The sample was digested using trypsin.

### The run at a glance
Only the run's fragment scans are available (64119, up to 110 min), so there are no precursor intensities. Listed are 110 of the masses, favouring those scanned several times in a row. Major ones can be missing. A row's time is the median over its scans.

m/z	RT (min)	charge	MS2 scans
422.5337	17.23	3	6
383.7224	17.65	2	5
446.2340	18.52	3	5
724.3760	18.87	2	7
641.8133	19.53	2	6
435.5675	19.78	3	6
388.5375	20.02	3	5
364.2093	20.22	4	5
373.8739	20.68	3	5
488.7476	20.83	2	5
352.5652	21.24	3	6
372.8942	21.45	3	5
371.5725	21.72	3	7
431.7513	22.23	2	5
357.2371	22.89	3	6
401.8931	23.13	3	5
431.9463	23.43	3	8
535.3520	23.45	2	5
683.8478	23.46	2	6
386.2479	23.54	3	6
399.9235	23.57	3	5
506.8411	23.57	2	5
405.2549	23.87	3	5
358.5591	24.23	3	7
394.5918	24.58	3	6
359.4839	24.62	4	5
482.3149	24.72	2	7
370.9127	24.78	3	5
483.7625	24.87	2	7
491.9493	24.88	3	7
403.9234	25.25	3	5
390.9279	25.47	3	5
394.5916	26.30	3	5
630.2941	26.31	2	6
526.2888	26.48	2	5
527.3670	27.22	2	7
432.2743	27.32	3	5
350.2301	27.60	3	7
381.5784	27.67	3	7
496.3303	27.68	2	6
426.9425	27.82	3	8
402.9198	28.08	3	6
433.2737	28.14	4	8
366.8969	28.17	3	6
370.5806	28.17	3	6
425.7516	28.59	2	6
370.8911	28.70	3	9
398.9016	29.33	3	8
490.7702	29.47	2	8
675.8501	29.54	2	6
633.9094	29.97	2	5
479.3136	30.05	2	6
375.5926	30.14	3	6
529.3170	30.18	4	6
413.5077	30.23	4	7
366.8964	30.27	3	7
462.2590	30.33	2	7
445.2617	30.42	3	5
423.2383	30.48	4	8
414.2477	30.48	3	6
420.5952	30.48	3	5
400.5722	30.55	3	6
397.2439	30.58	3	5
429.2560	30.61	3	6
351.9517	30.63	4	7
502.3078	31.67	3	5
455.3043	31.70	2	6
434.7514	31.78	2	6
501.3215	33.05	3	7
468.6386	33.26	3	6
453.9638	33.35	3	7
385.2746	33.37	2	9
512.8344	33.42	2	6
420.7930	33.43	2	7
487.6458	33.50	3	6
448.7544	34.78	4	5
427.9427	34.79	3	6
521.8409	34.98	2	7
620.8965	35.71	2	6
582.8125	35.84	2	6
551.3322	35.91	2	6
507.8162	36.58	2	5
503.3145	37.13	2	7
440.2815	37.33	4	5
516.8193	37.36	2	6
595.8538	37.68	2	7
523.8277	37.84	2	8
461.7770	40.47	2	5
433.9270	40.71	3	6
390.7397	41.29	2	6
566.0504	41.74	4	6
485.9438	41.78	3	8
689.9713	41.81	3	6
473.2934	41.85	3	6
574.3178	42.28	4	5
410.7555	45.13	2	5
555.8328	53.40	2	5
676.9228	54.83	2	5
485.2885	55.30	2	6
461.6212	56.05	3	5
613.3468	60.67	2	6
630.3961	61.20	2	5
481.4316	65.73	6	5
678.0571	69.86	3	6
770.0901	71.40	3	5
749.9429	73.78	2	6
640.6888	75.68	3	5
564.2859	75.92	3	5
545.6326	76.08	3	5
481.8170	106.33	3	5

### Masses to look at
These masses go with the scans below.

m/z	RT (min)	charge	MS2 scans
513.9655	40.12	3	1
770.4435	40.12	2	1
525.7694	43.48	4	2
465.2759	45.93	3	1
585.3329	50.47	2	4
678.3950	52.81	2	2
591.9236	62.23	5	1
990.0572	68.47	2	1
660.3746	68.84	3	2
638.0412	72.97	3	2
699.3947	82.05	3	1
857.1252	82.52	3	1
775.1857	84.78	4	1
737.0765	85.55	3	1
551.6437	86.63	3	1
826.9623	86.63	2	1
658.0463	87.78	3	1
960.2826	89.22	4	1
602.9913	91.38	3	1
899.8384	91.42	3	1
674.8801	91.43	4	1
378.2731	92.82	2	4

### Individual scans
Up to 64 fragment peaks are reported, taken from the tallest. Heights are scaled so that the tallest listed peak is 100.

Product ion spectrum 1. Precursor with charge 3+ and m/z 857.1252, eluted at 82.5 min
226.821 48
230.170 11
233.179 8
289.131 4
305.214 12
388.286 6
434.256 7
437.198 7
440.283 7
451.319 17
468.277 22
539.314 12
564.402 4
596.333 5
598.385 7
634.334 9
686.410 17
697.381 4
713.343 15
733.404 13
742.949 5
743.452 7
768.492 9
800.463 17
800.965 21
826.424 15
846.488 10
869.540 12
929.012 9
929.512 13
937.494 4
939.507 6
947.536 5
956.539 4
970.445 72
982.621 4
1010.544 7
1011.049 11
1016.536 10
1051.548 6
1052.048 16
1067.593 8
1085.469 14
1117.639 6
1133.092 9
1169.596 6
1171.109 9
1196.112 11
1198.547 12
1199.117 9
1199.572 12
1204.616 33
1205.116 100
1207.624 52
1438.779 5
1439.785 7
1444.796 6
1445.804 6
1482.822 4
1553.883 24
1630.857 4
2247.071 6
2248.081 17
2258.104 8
Proposed peptides:
- (tmtpro)-YAGTELK(tmtpro)LDGAEYLMMR (0.99)
Peak labels:
y8: 970.445
b1: 468.277
b9 2+ 13C: 800.965
b7 2+: 686.410
b9 2+: 800.463
b5: 826.424
y5: 713.343
y9: 1085.469
b12 2+ 13C: 929.512
y10: 1198.547
cleaved tag: 305.214
b2: 539.314
b13 2+ 13C: 1011.049
b12 2+: 929.012
a1: 440.283
y3: 437.198
b13 2+: 1010.544
b8 2+ 13C: 743.452
b6: 939.507
y16 2+: 1051.548
b8 2+: 742.949
b3: 596.333
b4: 697.381
y2-NH3: 289.131
y11: 1630.857
Probable co-eluting peptide: (tmtpro)-EAEVITGIFK(tmtpro) (2+), giving y1 451.319, y2 598.385, b3 634.334, b4 733.404, y4 768.492, b5 846.488, y5 869.540, b6 947.536, y6 982.621, b8 1117.639

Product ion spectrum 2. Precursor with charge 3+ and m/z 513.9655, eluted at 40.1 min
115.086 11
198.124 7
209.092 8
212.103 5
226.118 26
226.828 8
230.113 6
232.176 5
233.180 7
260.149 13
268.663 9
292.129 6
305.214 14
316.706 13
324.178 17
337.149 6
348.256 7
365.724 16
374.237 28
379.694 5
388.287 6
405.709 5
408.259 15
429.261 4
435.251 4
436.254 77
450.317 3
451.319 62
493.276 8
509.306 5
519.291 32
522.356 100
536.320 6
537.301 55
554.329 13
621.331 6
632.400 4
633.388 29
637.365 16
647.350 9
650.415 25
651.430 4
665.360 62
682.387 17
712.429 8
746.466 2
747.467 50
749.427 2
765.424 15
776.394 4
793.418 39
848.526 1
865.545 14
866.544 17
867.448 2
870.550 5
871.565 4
Proposed peptides:
- (tmtpro)-MTQQPQAK(tmtpro) (0.99)
Peak labels:
y2: 522.356
b1: 436.254
b3: 665.360
y1: 451.319
b2: 537.301
y4: 747.467
b4: 793.418
b2-H2O: 519.291
y3-NH3: 633.388
y4 2+: 374.237
QP internal: 226.118
y3: 650.415
y4-NH3 2+: 365.724
a3: 637.365
a1: 408.259
a4: 765.424
cleaved tag: 305.214
b3-H2O: 647.350
QP-CO internal: 198.124
TQ internal: 230.113
a2: 509.306
TQ-H2O internal: 212.103
y3-H2O: 632.400
b4-NH3: 776.394

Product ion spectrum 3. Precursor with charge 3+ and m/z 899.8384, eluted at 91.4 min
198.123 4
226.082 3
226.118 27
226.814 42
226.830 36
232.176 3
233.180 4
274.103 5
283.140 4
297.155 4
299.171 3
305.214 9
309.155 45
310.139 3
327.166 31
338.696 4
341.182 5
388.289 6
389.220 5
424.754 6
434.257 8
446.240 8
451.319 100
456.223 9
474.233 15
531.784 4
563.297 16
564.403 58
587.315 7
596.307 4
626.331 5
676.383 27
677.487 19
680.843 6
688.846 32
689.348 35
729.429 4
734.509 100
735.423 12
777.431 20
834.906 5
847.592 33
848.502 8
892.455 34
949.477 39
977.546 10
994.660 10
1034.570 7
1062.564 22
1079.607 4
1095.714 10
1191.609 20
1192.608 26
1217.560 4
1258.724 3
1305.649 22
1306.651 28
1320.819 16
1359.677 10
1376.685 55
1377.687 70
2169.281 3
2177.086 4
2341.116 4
Proposed peptides:
- (tmtpro)-EEITDGLENAPQTFIGLLK(tmtpro) with an M+1 precursor (0.99)
Peak labels:
y1: 451.319
y4: 734.509
b10 13C: 1377.687
y2: 564.403
b10: 1376.685
PQT-H2O internal: 309.155
b6: 949.477
b5: 892.455
y5: 847.592
PQT internal: 327.166
b9 13C: 1306.651
PQ internal: 226.118
b3: 676.383
b8 13C: 1192.608
b9: 1305.649
b7: 1062.564
b8: 1191.609
b4: 777.431
y3: 677.487
y9: 1320.819
b2: 563.297
PQTF internal: 474.233
y7: 1095.714
y6: 994.660
cleaved tag: 305.214
b1: 434.257
PQTFI internal: 587.315
a7: 1034.570
TDG internal: 274.103
APQ internal: 297.155
NAP internal: 283.140
PQ-CO internal: 198.123

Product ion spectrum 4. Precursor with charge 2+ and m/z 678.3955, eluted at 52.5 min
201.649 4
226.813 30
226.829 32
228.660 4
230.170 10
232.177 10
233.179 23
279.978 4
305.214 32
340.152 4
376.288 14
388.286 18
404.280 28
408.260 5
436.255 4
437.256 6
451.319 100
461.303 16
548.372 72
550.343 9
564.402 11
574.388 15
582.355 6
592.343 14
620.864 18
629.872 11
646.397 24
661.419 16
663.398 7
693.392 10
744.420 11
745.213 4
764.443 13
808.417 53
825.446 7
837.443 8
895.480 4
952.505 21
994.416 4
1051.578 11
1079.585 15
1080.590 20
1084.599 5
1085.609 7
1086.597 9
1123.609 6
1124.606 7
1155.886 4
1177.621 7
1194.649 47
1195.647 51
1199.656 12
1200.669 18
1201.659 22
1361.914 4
Proposed peptides:
- (tmtpro)-VGMTDK(tmtpro)P (0.99)
Peak labels:
y2: 548.372
b5: 808.417
cleaved tag: 305.214
b1: 404.280
y6: 952.505
b6 2+: 620.864
b2: 461.303
a1: 376.288
b3: 592.343
y4: 764.443
b4: 693.392
y3: 663.398
y5: 895.480

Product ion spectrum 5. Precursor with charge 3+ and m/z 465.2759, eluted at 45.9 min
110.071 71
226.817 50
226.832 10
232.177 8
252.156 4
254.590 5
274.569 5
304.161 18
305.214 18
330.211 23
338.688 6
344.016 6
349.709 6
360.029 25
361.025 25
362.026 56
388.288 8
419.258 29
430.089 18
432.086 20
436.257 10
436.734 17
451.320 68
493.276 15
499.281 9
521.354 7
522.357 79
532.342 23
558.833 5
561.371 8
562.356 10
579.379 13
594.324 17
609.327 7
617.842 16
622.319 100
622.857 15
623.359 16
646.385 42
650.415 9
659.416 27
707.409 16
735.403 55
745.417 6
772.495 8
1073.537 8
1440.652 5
Proposed peptides:
- (tmtpro)-MGEIHAK(tmtpro) (0.99)
Peak labels:
b3: 622.319
y2: 522.357
imm(H): 110.071
y1: 451.320
b4: 735.403
y3: 659.416
y3 2+: 330.211
cleaved tag: 305.214
a3: 594.324
b5 2+: 436.734
a4: 707.409
b2: 493.276
b1: 436.257
y4: 772.495

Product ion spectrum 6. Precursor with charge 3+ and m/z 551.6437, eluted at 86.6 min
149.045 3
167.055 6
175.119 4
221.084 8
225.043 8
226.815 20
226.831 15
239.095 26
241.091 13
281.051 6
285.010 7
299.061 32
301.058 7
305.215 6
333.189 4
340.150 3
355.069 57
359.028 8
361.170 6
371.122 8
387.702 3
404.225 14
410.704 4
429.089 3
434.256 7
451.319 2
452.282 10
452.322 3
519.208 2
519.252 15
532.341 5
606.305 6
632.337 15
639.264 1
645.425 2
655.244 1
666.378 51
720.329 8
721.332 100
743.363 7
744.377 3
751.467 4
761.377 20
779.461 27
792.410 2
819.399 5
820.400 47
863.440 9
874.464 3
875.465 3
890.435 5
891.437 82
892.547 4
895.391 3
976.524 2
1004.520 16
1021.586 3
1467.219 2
Proposed peptides:
- (tmtpro)-FVDLIEIDAASR (0.99)
Peak labels:
b3: 666.378
b4: 779.461
y7: 761.377
y6: 632.337
y5: 519.252
y4: 404.225
b1: 452.282
y7-H2O: 743.363
cleaved tag: 305.215
b5: 892.547
y1: 175.119
a4: 751.467
y3: 333.189
y8 13C: 875.465
b6: 1021.586
y8: 874.464

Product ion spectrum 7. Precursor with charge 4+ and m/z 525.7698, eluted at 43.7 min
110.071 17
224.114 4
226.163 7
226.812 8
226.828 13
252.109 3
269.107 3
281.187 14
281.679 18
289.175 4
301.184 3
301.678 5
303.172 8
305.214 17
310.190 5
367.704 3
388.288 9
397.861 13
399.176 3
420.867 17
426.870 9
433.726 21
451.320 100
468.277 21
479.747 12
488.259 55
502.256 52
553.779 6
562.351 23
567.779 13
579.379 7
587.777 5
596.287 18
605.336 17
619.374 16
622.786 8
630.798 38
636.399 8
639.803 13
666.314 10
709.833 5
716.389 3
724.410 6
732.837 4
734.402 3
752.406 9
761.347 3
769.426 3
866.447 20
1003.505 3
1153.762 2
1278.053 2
Proposed peptides:
- (tmtpro)-YHFNHMGSAN(deam)GQK(tmtpro) (0.90)
Peak labels:
y1: 451.320
b5 2+: 502.256
b8-H2O 2+: 630.798
y2-NH3: 562.351
b1: 468.277
b4 2+: 433.726
b4: 866.447
b7 2+: 596.287
y2-NH3 2+: 281.679
imm(H): 110.071
b2: 605.336
cleaved tag: 305.214
y3-NH3: 619.374
b7 3+: 397.861
b8 2+: 639.803
b6 2+: 567.779
b9-H2O 2+: 666.314
b8 3+: 426.870
b3: 752.406
y3: 636.399
b2 2+: 303.172
y1 2+: 226.163
y2: 579.379
a3: 724.410
b7-NH3 2+: 587.777
y3-NH3 2+: 310.190
b10 2+: 732.837
NH-CO internal: 224.114
b3-H2O 2+: 367.704
HFN internal: 399.176
b5: 1003.505
b11 2+: 761.347
NH internal: 252.109
HM internal: 269.107

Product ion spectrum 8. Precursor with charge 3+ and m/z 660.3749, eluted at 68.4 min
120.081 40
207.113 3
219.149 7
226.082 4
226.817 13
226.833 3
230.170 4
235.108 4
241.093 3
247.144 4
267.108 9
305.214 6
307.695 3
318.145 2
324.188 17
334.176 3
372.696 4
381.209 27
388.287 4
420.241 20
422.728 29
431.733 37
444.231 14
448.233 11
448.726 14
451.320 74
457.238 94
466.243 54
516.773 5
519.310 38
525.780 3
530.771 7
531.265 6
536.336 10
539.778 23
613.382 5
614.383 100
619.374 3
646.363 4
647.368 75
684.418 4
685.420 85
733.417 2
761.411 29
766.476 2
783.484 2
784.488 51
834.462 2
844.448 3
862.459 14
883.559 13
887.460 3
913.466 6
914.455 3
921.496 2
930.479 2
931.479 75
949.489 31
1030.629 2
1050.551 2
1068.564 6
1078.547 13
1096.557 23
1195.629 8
Proposed peptides:
- (tmtpro)-DVQNTSFVVAYK(tmtpro) (0.99)
Peak labels:
y2: 614.383
y3: 685.420
b6-H2O: 931.479
b3: 647.368
y1: 451.320
y4: 784.488
imm(F): 120.081
b2: 519.310
b6: 949.489
b4: 761.411
b7: 1096.557
b1: 420.241
b5: 862.459
b7-H2O: 1078.547
y5: 883.559
b8: 1195.629
FV-CO internal: 219.149
a7: 1068.564
cleaved tag: 305.214
FV internal: 247.144
SF internal: 235.108
a3: 619.374
SF-CO internal: 207.113
b5-H2O: 844.448
SFV internal: 334.176
y2 2+: 307.695
y6: 1030.629
a6: 921.496
a5: 834.462
a4: 733.417
y4-H2O: 766.476

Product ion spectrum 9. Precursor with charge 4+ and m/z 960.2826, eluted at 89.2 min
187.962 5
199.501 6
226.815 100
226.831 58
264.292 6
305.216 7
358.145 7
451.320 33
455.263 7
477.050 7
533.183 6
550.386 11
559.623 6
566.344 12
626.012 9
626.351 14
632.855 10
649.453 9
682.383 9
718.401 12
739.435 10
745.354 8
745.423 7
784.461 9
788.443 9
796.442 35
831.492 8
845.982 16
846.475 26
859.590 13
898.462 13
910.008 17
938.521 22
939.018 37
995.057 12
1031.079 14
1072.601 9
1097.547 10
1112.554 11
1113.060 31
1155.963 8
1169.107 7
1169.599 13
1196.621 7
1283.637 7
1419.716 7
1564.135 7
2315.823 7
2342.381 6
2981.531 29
Proposed peptides:
- (tmtpro)-DK(tmtpro)PEDAVLDVQGIATVTPAIVQACTQDK(tmtpro) (0.90)
Peak labels:
b12 2+ 13C: 939.018
b9 2+: 796.442
y1: 451.320
b12 2+: 938.521
b11 2+: 910.008
b10 2+: 845.982
y5: 898.462
y2: 566.344
b13 2+: 995.057
y7: 1097.547
b6 2+: 632.855
b7 2+: 682.383
b15-NH3 2+: 1072.601
cleaved tag: 305.216
y8: 1196.621

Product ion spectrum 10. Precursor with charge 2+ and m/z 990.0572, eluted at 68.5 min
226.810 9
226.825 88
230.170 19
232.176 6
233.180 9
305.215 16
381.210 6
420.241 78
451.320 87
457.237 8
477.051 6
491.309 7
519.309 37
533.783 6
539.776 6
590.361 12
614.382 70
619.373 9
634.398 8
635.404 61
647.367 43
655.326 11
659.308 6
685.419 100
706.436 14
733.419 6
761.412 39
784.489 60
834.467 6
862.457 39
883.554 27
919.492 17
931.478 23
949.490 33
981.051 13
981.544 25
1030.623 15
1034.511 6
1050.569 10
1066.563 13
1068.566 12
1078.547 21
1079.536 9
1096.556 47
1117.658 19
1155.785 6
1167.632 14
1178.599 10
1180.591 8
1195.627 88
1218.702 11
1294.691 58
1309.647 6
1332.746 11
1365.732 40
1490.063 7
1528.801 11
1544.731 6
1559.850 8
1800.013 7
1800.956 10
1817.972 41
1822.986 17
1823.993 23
Same neutral mass as scan 8, at another charge and at about the same time. Shared peaks include that scan's b7, b8, y1, y2, y3, y4, y5 and y6.
Proposed peptides:
- (tmtpro)-DVQNTSFVVAYK(tmtpro) (0.99)
Peak labels:
y3: 685.419
b8: 1195.627
y1: 451.320
b1: 420.241
y2: 614.382
y4: 784.489
b9: 1294.691
b7: 1096.556
b3: 647.367
b10: 1365.732
b5: 862.457
b4: 761.412
b2: 519.309
b6: 949.490
y5: 883.554
p-NH3 2+: 981.544
b6-H2O: 931.478
b7-H2O: 1078.547
y7: 1117.658
cleaved tag: 305.215
y6: 1030.623
a8: 1167.632
p-H2O 2+: 981.051
a7: 1068.566
y8: 1218.702
b11: 1528.801
y9: 1332.746
b8-NH3: 1178.599
a3: 619.373
b7-NH3: 1079.536
a2: 491.309
a4: 733.419
a5: 834.467
Probable co-eluting peptide: (tmtpro)-WVSNQFNESYSSSVDTGAAPSK(tmtpro) (3+), giving b2 590.361, y3 635.404, y4 706.436, b5 919.492, y8 1050.569, b6 1066.563, b8 1309.647

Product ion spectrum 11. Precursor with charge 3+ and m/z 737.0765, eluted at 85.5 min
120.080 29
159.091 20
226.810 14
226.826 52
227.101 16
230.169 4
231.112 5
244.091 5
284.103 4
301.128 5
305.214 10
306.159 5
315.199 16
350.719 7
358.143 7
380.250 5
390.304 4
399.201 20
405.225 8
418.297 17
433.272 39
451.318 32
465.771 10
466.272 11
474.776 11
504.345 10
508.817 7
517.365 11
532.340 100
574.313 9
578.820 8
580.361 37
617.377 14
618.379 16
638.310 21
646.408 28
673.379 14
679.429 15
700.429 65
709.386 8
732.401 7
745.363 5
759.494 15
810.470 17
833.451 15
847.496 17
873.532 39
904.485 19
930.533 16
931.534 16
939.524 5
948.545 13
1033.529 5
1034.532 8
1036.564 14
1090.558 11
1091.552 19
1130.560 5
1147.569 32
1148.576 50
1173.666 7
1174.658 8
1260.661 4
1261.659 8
Proposed peptides:
- (tmtpro)-IVELNWNPEMVEK(tmtpro) (0.99)
Peak labels:
b5: 873.532
y2: 580.361
y1: 451.318
b3: 646.408
imm(W): 159.091
y4: 810.470
b1: 418.297
b4: 759.494
y3: 679.429
y6: 1036.564
b2: 517.365
cleaved tag: 305.214
PEM internal: 358.143
b7: 1173.666
a1: 390.304

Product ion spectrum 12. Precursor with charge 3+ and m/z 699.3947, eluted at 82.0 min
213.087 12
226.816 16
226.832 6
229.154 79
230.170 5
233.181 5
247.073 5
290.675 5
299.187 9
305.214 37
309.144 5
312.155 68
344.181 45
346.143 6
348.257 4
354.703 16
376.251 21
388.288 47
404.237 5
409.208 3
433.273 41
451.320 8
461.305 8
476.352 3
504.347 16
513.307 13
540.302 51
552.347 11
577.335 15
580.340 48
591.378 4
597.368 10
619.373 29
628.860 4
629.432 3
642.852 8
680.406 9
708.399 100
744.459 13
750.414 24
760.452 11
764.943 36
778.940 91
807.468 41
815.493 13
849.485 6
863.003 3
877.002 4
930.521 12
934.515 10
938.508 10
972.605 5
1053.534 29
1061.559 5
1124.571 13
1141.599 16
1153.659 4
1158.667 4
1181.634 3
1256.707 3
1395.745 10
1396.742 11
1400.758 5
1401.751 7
Proposed peptides:
- (tmtpro)-AGFQVMDAK(tmtpro)PVDPL (0.99)
Peak labels:
b4: 708.399
b9 2+: 778.940
y2: 229.154
PVD internal: 312.155
y5: 540.302
b3: 580.340
y3: 344.181
b5: 807.468
b2: 433.273
cleaved tag: 305.214
DAK(tmtpro) internal: 619.373
b7: 1053.534
y11-NH3 2+: 750.414
b1: 376.251
AK(tmtpro) internal: 504.347
b8: 1124.571
K(tmtpro)PVD internal: 744.459
DP internal: 213.087
a3: 552.347
b12 2+: 934.515
b6: 938.508
a4: 680.406
VMD internal: 346.143
MD internal: 247.073
y6: 972.605
a1: 348.257
y8: 1158.667
b11 2+: 877.002
PVDP internal: 409.208
AK(tmtpro)-CO internal: 476.352
K(tmtpro)PV internal: 629.432

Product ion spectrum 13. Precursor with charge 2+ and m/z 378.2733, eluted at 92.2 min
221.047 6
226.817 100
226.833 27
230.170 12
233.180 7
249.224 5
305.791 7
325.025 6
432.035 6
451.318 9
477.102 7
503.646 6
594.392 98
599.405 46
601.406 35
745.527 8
Proposed peptides: unassigned

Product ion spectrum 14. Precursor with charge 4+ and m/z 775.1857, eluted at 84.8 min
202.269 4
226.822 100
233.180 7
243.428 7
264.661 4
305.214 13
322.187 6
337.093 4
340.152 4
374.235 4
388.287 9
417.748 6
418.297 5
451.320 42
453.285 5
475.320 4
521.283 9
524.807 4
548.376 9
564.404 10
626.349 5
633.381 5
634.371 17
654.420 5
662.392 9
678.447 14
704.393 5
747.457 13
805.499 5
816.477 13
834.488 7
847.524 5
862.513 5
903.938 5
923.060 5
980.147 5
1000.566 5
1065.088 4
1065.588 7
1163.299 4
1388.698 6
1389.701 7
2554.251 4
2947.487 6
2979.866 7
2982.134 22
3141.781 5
Proposed peptides:
- (tmtpro)-SELISLTQK(tmtpro)DFEEYQNLK(tmtpro) (0.99)
Peak labels:
y1: 451.320
b3: 634.371
y3: 678.447
b5-H2O: 816.477
cleaved tag: 305.214
b4: 747.457
y2: 564.404
b2: 521.283
b13 2+ 13C: 1065.588
b5: 834.488
b10 2+: 862.513
b12 2+: 1000.566
b13 2+: 1065.088

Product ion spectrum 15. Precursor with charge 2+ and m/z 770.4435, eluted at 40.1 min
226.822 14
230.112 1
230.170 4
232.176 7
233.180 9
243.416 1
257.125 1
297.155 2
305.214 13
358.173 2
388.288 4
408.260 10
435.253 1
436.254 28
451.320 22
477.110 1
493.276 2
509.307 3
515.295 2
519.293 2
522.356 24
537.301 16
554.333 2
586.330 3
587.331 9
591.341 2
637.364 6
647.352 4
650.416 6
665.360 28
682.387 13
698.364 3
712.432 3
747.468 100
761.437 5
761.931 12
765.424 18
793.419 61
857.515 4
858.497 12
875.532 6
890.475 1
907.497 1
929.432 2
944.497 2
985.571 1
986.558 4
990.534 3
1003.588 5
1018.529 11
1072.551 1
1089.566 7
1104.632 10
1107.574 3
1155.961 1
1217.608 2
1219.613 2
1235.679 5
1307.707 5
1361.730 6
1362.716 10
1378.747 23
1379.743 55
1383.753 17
The same neutral mass as scan 2, at another charge and at about the same time. Recurring here: scan 2's b1, b2, b3, b4, y1, y2, y3 and y4.
Proposed peptides:
- (tmtpro)-MTQQPQAK(tmtpro) (0.99)
Peak labels:
y4: 747.468
b4: 793.419
b3: 665.360
b1: 436.254
y2: 522.356
y1: 451.320
a4: 765.424
b2: 537.301
cleaved tag: 305.214
y5-NH3: 858.497
p-NH3 2+: 761.931
b6: 1018.529
y7: 1104.632
a1: 408.260
b7: 1089.566
y5: 875.532
a3: 637.364
y3: 650.416
y6: 1003.588
p-H2O 2+: 761.437
b3-H2O: 647.352
y6-NH3: 986.558
a6: 990.534
a2: 509.307
b2-H2O: 519.293
TQQ internal: 358.173
PQA internal: 297.155
TQ internal: 230.112
b5: 890.475
QQ internal: 257.125

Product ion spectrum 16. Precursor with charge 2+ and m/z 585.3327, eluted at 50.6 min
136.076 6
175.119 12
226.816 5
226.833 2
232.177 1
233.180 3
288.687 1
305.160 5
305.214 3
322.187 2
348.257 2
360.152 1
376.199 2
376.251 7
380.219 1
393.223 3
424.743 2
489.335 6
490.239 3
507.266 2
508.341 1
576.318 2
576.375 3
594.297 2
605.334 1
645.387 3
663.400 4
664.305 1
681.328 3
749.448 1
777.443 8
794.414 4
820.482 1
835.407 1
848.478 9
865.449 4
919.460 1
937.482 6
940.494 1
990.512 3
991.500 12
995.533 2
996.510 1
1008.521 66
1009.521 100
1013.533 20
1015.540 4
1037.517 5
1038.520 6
Proposed peptides:
- (tmtpro)-ALSSNAFR (0.99)
Peak labels:
y1: 175.119
b6: 848.478
b5: 777.443
b1: 376.251
b2: 489.335
y2-NH3: 305.160
y7: 794.414
b4: 663.400
y6: 681.328
y4-NH3: 490.239
cleaved tag: 305.214
b4-H2O: 645.387
y3: 393.223
y3-NH3: 376.199
y5: 594.297
a1: 348.257
y2: 322.187
y4: 507.266
SSNA internal: 360.152
a6: 820.482
a5: 749.448
y6-NH3: 664.305

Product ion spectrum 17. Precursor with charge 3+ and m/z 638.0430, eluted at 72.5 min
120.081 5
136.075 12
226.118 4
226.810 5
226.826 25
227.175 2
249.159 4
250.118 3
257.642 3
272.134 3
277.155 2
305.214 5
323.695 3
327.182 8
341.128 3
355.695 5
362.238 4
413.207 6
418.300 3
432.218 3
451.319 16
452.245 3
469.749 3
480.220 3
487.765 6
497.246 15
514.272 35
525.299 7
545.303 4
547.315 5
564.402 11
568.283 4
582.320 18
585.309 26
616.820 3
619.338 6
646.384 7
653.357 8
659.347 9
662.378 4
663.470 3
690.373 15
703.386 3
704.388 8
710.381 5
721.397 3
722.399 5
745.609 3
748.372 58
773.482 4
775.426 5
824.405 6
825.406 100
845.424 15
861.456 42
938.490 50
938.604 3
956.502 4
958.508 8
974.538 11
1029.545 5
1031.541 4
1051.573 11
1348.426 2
Proposed peptides:
- (tmtpro)-NQVEQAGFAVLK(tmtpro) (0.90)
Peak labels:
y1: 451.319
y2: 564.402
b3: 646.384
imm(F): 120.081
b2: 547.315
b4: 775.426
cleaved tag: 305.214
b6-H2O: 956.502
b7: 1031.541
y3: 663.470
y6: 938.604
Probable co-eluting peptide: (tmtpro)-GYGAGDLILYAPQNR (3+), giving y4 514.272, b2 525.299, b3 582.320, y5 585.309, b4 653.357, b5 710.381, y6 748.372, b6 825.406, y7 861.456, b7 938.490, y8 974.538, b8 1051.573

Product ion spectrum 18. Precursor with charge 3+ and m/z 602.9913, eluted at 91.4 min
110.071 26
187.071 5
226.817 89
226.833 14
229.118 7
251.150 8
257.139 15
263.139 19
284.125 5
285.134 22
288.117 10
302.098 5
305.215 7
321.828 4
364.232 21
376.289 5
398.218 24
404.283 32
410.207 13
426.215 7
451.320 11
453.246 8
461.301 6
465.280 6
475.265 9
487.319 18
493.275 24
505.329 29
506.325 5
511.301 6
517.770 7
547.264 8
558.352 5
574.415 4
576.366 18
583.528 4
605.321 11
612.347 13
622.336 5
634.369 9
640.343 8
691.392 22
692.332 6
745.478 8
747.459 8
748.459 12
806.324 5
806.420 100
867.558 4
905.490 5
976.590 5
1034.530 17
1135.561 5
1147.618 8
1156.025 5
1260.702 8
Proposed peptides:
- (tmtpro)-VTADDVELIHFPF (0.99)
Peak labels:
b5: 806.420
b1: 404.283
b2: 505.329
imm(H): 110.071
IHF internal: 398.218
ELIH internal: 493.275
HF internal: 285.134
b4: 691.392
LIH internal: 364.232
y2: 263.139
b2-H2O: 487.319
b3: 576.366
b7: 1034.530
HF-CO internal: 257.139
y3: 410.207
TAD internal: 288.117
IH internal: 251.150
b8: 1147.618
y4: 547.264
b9: 1260.702
VE internal: 229.118
cleaved tag: 305.215
LIHF internal: 511.301
b3-H2O: 558.352
ADD internal: 302.098
b6: 905.490
AD internal: 187.071
a1: 376.289

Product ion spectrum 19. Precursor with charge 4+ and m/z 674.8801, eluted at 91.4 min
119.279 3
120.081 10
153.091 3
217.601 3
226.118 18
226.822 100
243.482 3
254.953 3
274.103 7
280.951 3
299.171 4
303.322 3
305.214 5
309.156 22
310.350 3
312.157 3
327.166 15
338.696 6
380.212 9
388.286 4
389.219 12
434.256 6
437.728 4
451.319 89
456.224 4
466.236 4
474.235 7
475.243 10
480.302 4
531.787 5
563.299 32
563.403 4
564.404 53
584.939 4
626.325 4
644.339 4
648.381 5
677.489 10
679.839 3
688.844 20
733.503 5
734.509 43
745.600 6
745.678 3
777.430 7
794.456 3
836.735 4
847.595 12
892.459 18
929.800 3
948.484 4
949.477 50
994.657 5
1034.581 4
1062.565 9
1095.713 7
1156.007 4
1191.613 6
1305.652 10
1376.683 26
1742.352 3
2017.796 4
Proposed peptides:
- (tmtpro)-EEITDGLENAPQTFIGLLK(tmtpro) (0.99)
Peak labels:
y1: 451.319
y2: 564.404
b6: 949.477
y4: 734.509
b2: 563.299
b10: 1376.683
PQT-H2O internal: 309.156
PQ internal: 226.118
b5: 892.459
PQT internal: 327.166
y5: 847.595
y3: 677.489
b9: 1305.652
imm(F): 120.081
b7: 1062.565
b4: 777.430
y7: 1095.713
PQTF internal: 474.235
TDG internal: 274.103
b1: 434.256
b8: 1191.613
y6: 994.657
a3: 648.381
cleaved tag: 305.214
PQTFIG internal: 644.339

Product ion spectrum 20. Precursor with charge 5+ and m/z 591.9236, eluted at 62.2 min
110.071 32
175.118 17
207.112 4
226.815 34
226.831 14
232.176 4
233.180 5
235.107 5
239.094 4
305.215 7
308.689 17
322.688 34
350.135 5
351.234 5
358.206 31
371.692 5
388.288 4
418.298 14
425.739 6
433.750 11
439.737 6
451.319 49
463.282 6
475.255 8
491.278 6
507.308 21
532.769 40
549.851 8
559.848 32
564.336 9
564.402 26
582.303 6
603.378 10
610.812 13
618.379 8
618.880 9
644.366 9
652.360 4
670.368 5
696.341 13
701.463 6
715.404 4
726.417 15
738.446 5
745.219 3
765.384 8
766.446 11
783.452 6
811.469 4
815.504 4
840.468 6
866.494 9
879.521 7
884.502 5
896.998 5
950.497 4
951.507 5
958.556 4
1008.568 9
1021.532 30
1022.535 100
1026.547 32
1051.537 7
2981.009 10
Proposed peptides:
- (tmtpro)-TTHAYADVGNGISEHGLLNHLK(tmtpro) (0.99)
Peak labels:
y1: 451.319
b7 2+: 532.769
b3 2+: 322.688
imm(H): 110.071
b4 2+: 358.206
y2: 564.402
b2: 507.308
y10 2+: 726.417
b11 2+: 696.341
b9 2+: 610.812
y8 2+ 13C: 618.880
b3: 644.366
y7 2+: 549.851
y8 2+: 618.379
b6 2+: 475.255
cleaved tag: 305.215
b5 2+: 439.737
b8 2+: 582.303
y3: 701.463
y14 2+: 896.998
YAD internal: 350.135
AY internal: 235.107
y3 2+: 351.234
AY-CO internal: 207.112
y4: 815.504
b4: 715.404
y12 2+: 811.469
Probable co-eluting peptide: (tmtpro)-IANYLER (2+), giving y1 175.118, b3 603.378, y6 765.384, b5 879.521, b6 1008.568

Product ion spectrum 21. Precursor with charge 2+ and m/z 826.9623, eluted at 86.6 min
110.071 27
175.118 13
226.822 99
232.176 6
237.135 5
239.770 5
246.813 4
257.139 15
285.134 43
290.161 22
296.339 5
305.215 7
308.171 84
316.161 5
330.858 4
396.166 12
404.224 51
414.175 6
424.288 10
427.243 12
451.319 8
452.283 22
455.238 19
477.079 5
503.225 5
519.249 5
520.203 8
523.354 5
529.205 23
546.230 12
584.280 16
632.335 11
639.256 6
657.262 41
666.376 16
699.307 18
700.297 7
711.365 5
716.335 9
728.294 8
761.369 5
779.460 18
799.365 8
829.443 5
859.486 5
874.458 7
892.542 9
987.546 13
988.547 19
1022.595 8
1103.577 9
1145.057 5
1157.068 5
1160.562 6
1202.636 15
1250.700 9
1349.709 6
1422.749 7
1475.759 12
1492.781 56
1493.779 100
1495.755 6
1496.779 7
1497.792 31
The same neutral mass as scan 6, in a different charge state and at about the same time. Recurring here: scan 6's b4, b5, y1, y4, y5, y6, y7 and y8.
Proposed peptides:
- (tmtpro)-FVDLIEIDAASR (0.99)
Peak labels:
y4: 404.224
b1: 452.283
b4: 779.460
b3: 666.376
y1: 175.118
y9: 987.546
y6: 632.335
a1: 424.288
b5: 892.542
cleaved tag: 305.215
y8: 874.458
y3-NH3: 316.161
a2: 523.354
y5: 519.249
y7: 761.369

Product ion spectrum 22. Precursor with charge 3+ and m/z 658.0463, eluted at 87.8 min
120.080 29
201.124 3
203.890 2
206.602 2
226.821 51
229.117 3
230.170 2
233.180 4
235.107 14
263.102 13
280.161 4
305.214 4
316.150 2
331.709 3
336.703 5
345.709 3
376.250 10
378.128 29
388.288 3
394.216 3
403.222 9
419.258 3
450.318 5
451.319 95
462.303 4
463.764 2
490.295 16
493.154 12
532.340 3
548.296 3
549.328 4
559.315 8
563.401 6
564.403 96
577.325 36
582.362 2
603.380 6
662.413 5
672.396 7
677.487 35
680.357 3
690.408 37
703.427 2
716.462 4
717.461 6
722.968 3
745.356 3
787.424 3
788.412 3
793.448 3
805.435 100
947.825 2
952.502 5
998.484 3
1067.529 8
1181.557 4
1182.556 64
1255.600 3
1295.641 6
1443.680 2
Proposed peptides:
- (tmtpro)-ANSLDFDDLLLK(tmtpro) (0.99)
Peak labels:
b5: 805.435
y2: 564.403
y1: 451.319
b8: 1182.556
b4: 690.408
b3: 577.325
y3: 677.487
DFD internal: 378.128
imm(F): 120.080
b2: 490.295
DF-CO internal: 235.107
DF internal: 263.102
DFDD internal: 493.154
b1: 376.250
b7: 1067.529
b3-H2O: 559.315
b4-H2O: 672.396
b9: 1295.641
b6: 952.502
a4: 662.413
cleaved tag: 305.214
a3: 549.328
a2: 462.303
b5-NH3: 788.412
b5-H2O: 787.424
LD internal: 229.117
SL internal: 201.124
SLD internal: 316.150

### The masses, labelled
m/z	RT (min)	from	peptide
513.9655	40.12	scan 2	(tmtpro)-MTQQPQAK(tmtpro)
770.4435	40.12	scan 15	(tmtpro)-MTQQPQAK(tmtpro)
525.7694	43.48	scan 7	(tmtpro)-YHFNHMGSAN(deam)GQK(tmtpro)
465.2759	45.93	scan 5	(tmtpro)-MGEIHAK(tmtpro)
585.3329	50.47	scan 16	(tmtpro)-ALSSNAFR
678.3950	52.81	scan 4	(tmtpro)-VGMTDK(tmtpro)P
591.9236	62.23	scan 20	(tmtpro)-TTHAYADVGNGISEHGLLNHLK(tmtpro)
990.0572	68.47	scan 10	(tmtpro)-DVQNTSFVVAYK(tmtpro)
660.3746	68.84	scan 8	(tmtpro)-DVQNTSFVVAYK(tmtpro)
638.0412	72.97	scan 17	(tmtpro)-NQVEQAGFAVLK(tmtpro)
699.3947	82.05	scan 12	(tmtpro)-AGFQVMDAK(tmtpro)PVDPL
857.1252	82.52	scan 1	(tmtpro)-YAGTELK(tmtpro)LDGAEYLMMR
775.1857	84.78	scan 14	(tmtpro)-SELISLTQK(tmtpro)DFEEYQNLK(tmtpro)
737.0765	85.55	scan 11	(tmtpro)-IVELNWNPEMVEK(tmtpro)
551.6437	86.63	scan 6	(tmtpro)-FVDLIEIDAASR
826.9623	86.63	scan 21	(tmtpro)-FVDLIEIDAASR
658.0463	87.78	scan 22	(tmtpro)-ANSLDFDDLLLK(tmtpro)
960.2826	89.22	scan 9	(tmtpro)-DK(tmtpro)PEDAVLDVQGIATVTPAIVQACTQDK(tmtpro)
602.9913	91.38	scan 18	(tmtpro)-VTADDVELIHFPF
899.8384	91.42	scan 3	(tmtpro)-EEITDGLENAPQTFIGLLK(tmtpro) with an M+1 precursor
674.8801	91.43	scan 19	(tmtpro)-EEITDGLENAPQTFIGLLK(tmtpro)
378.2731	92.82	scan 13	unknown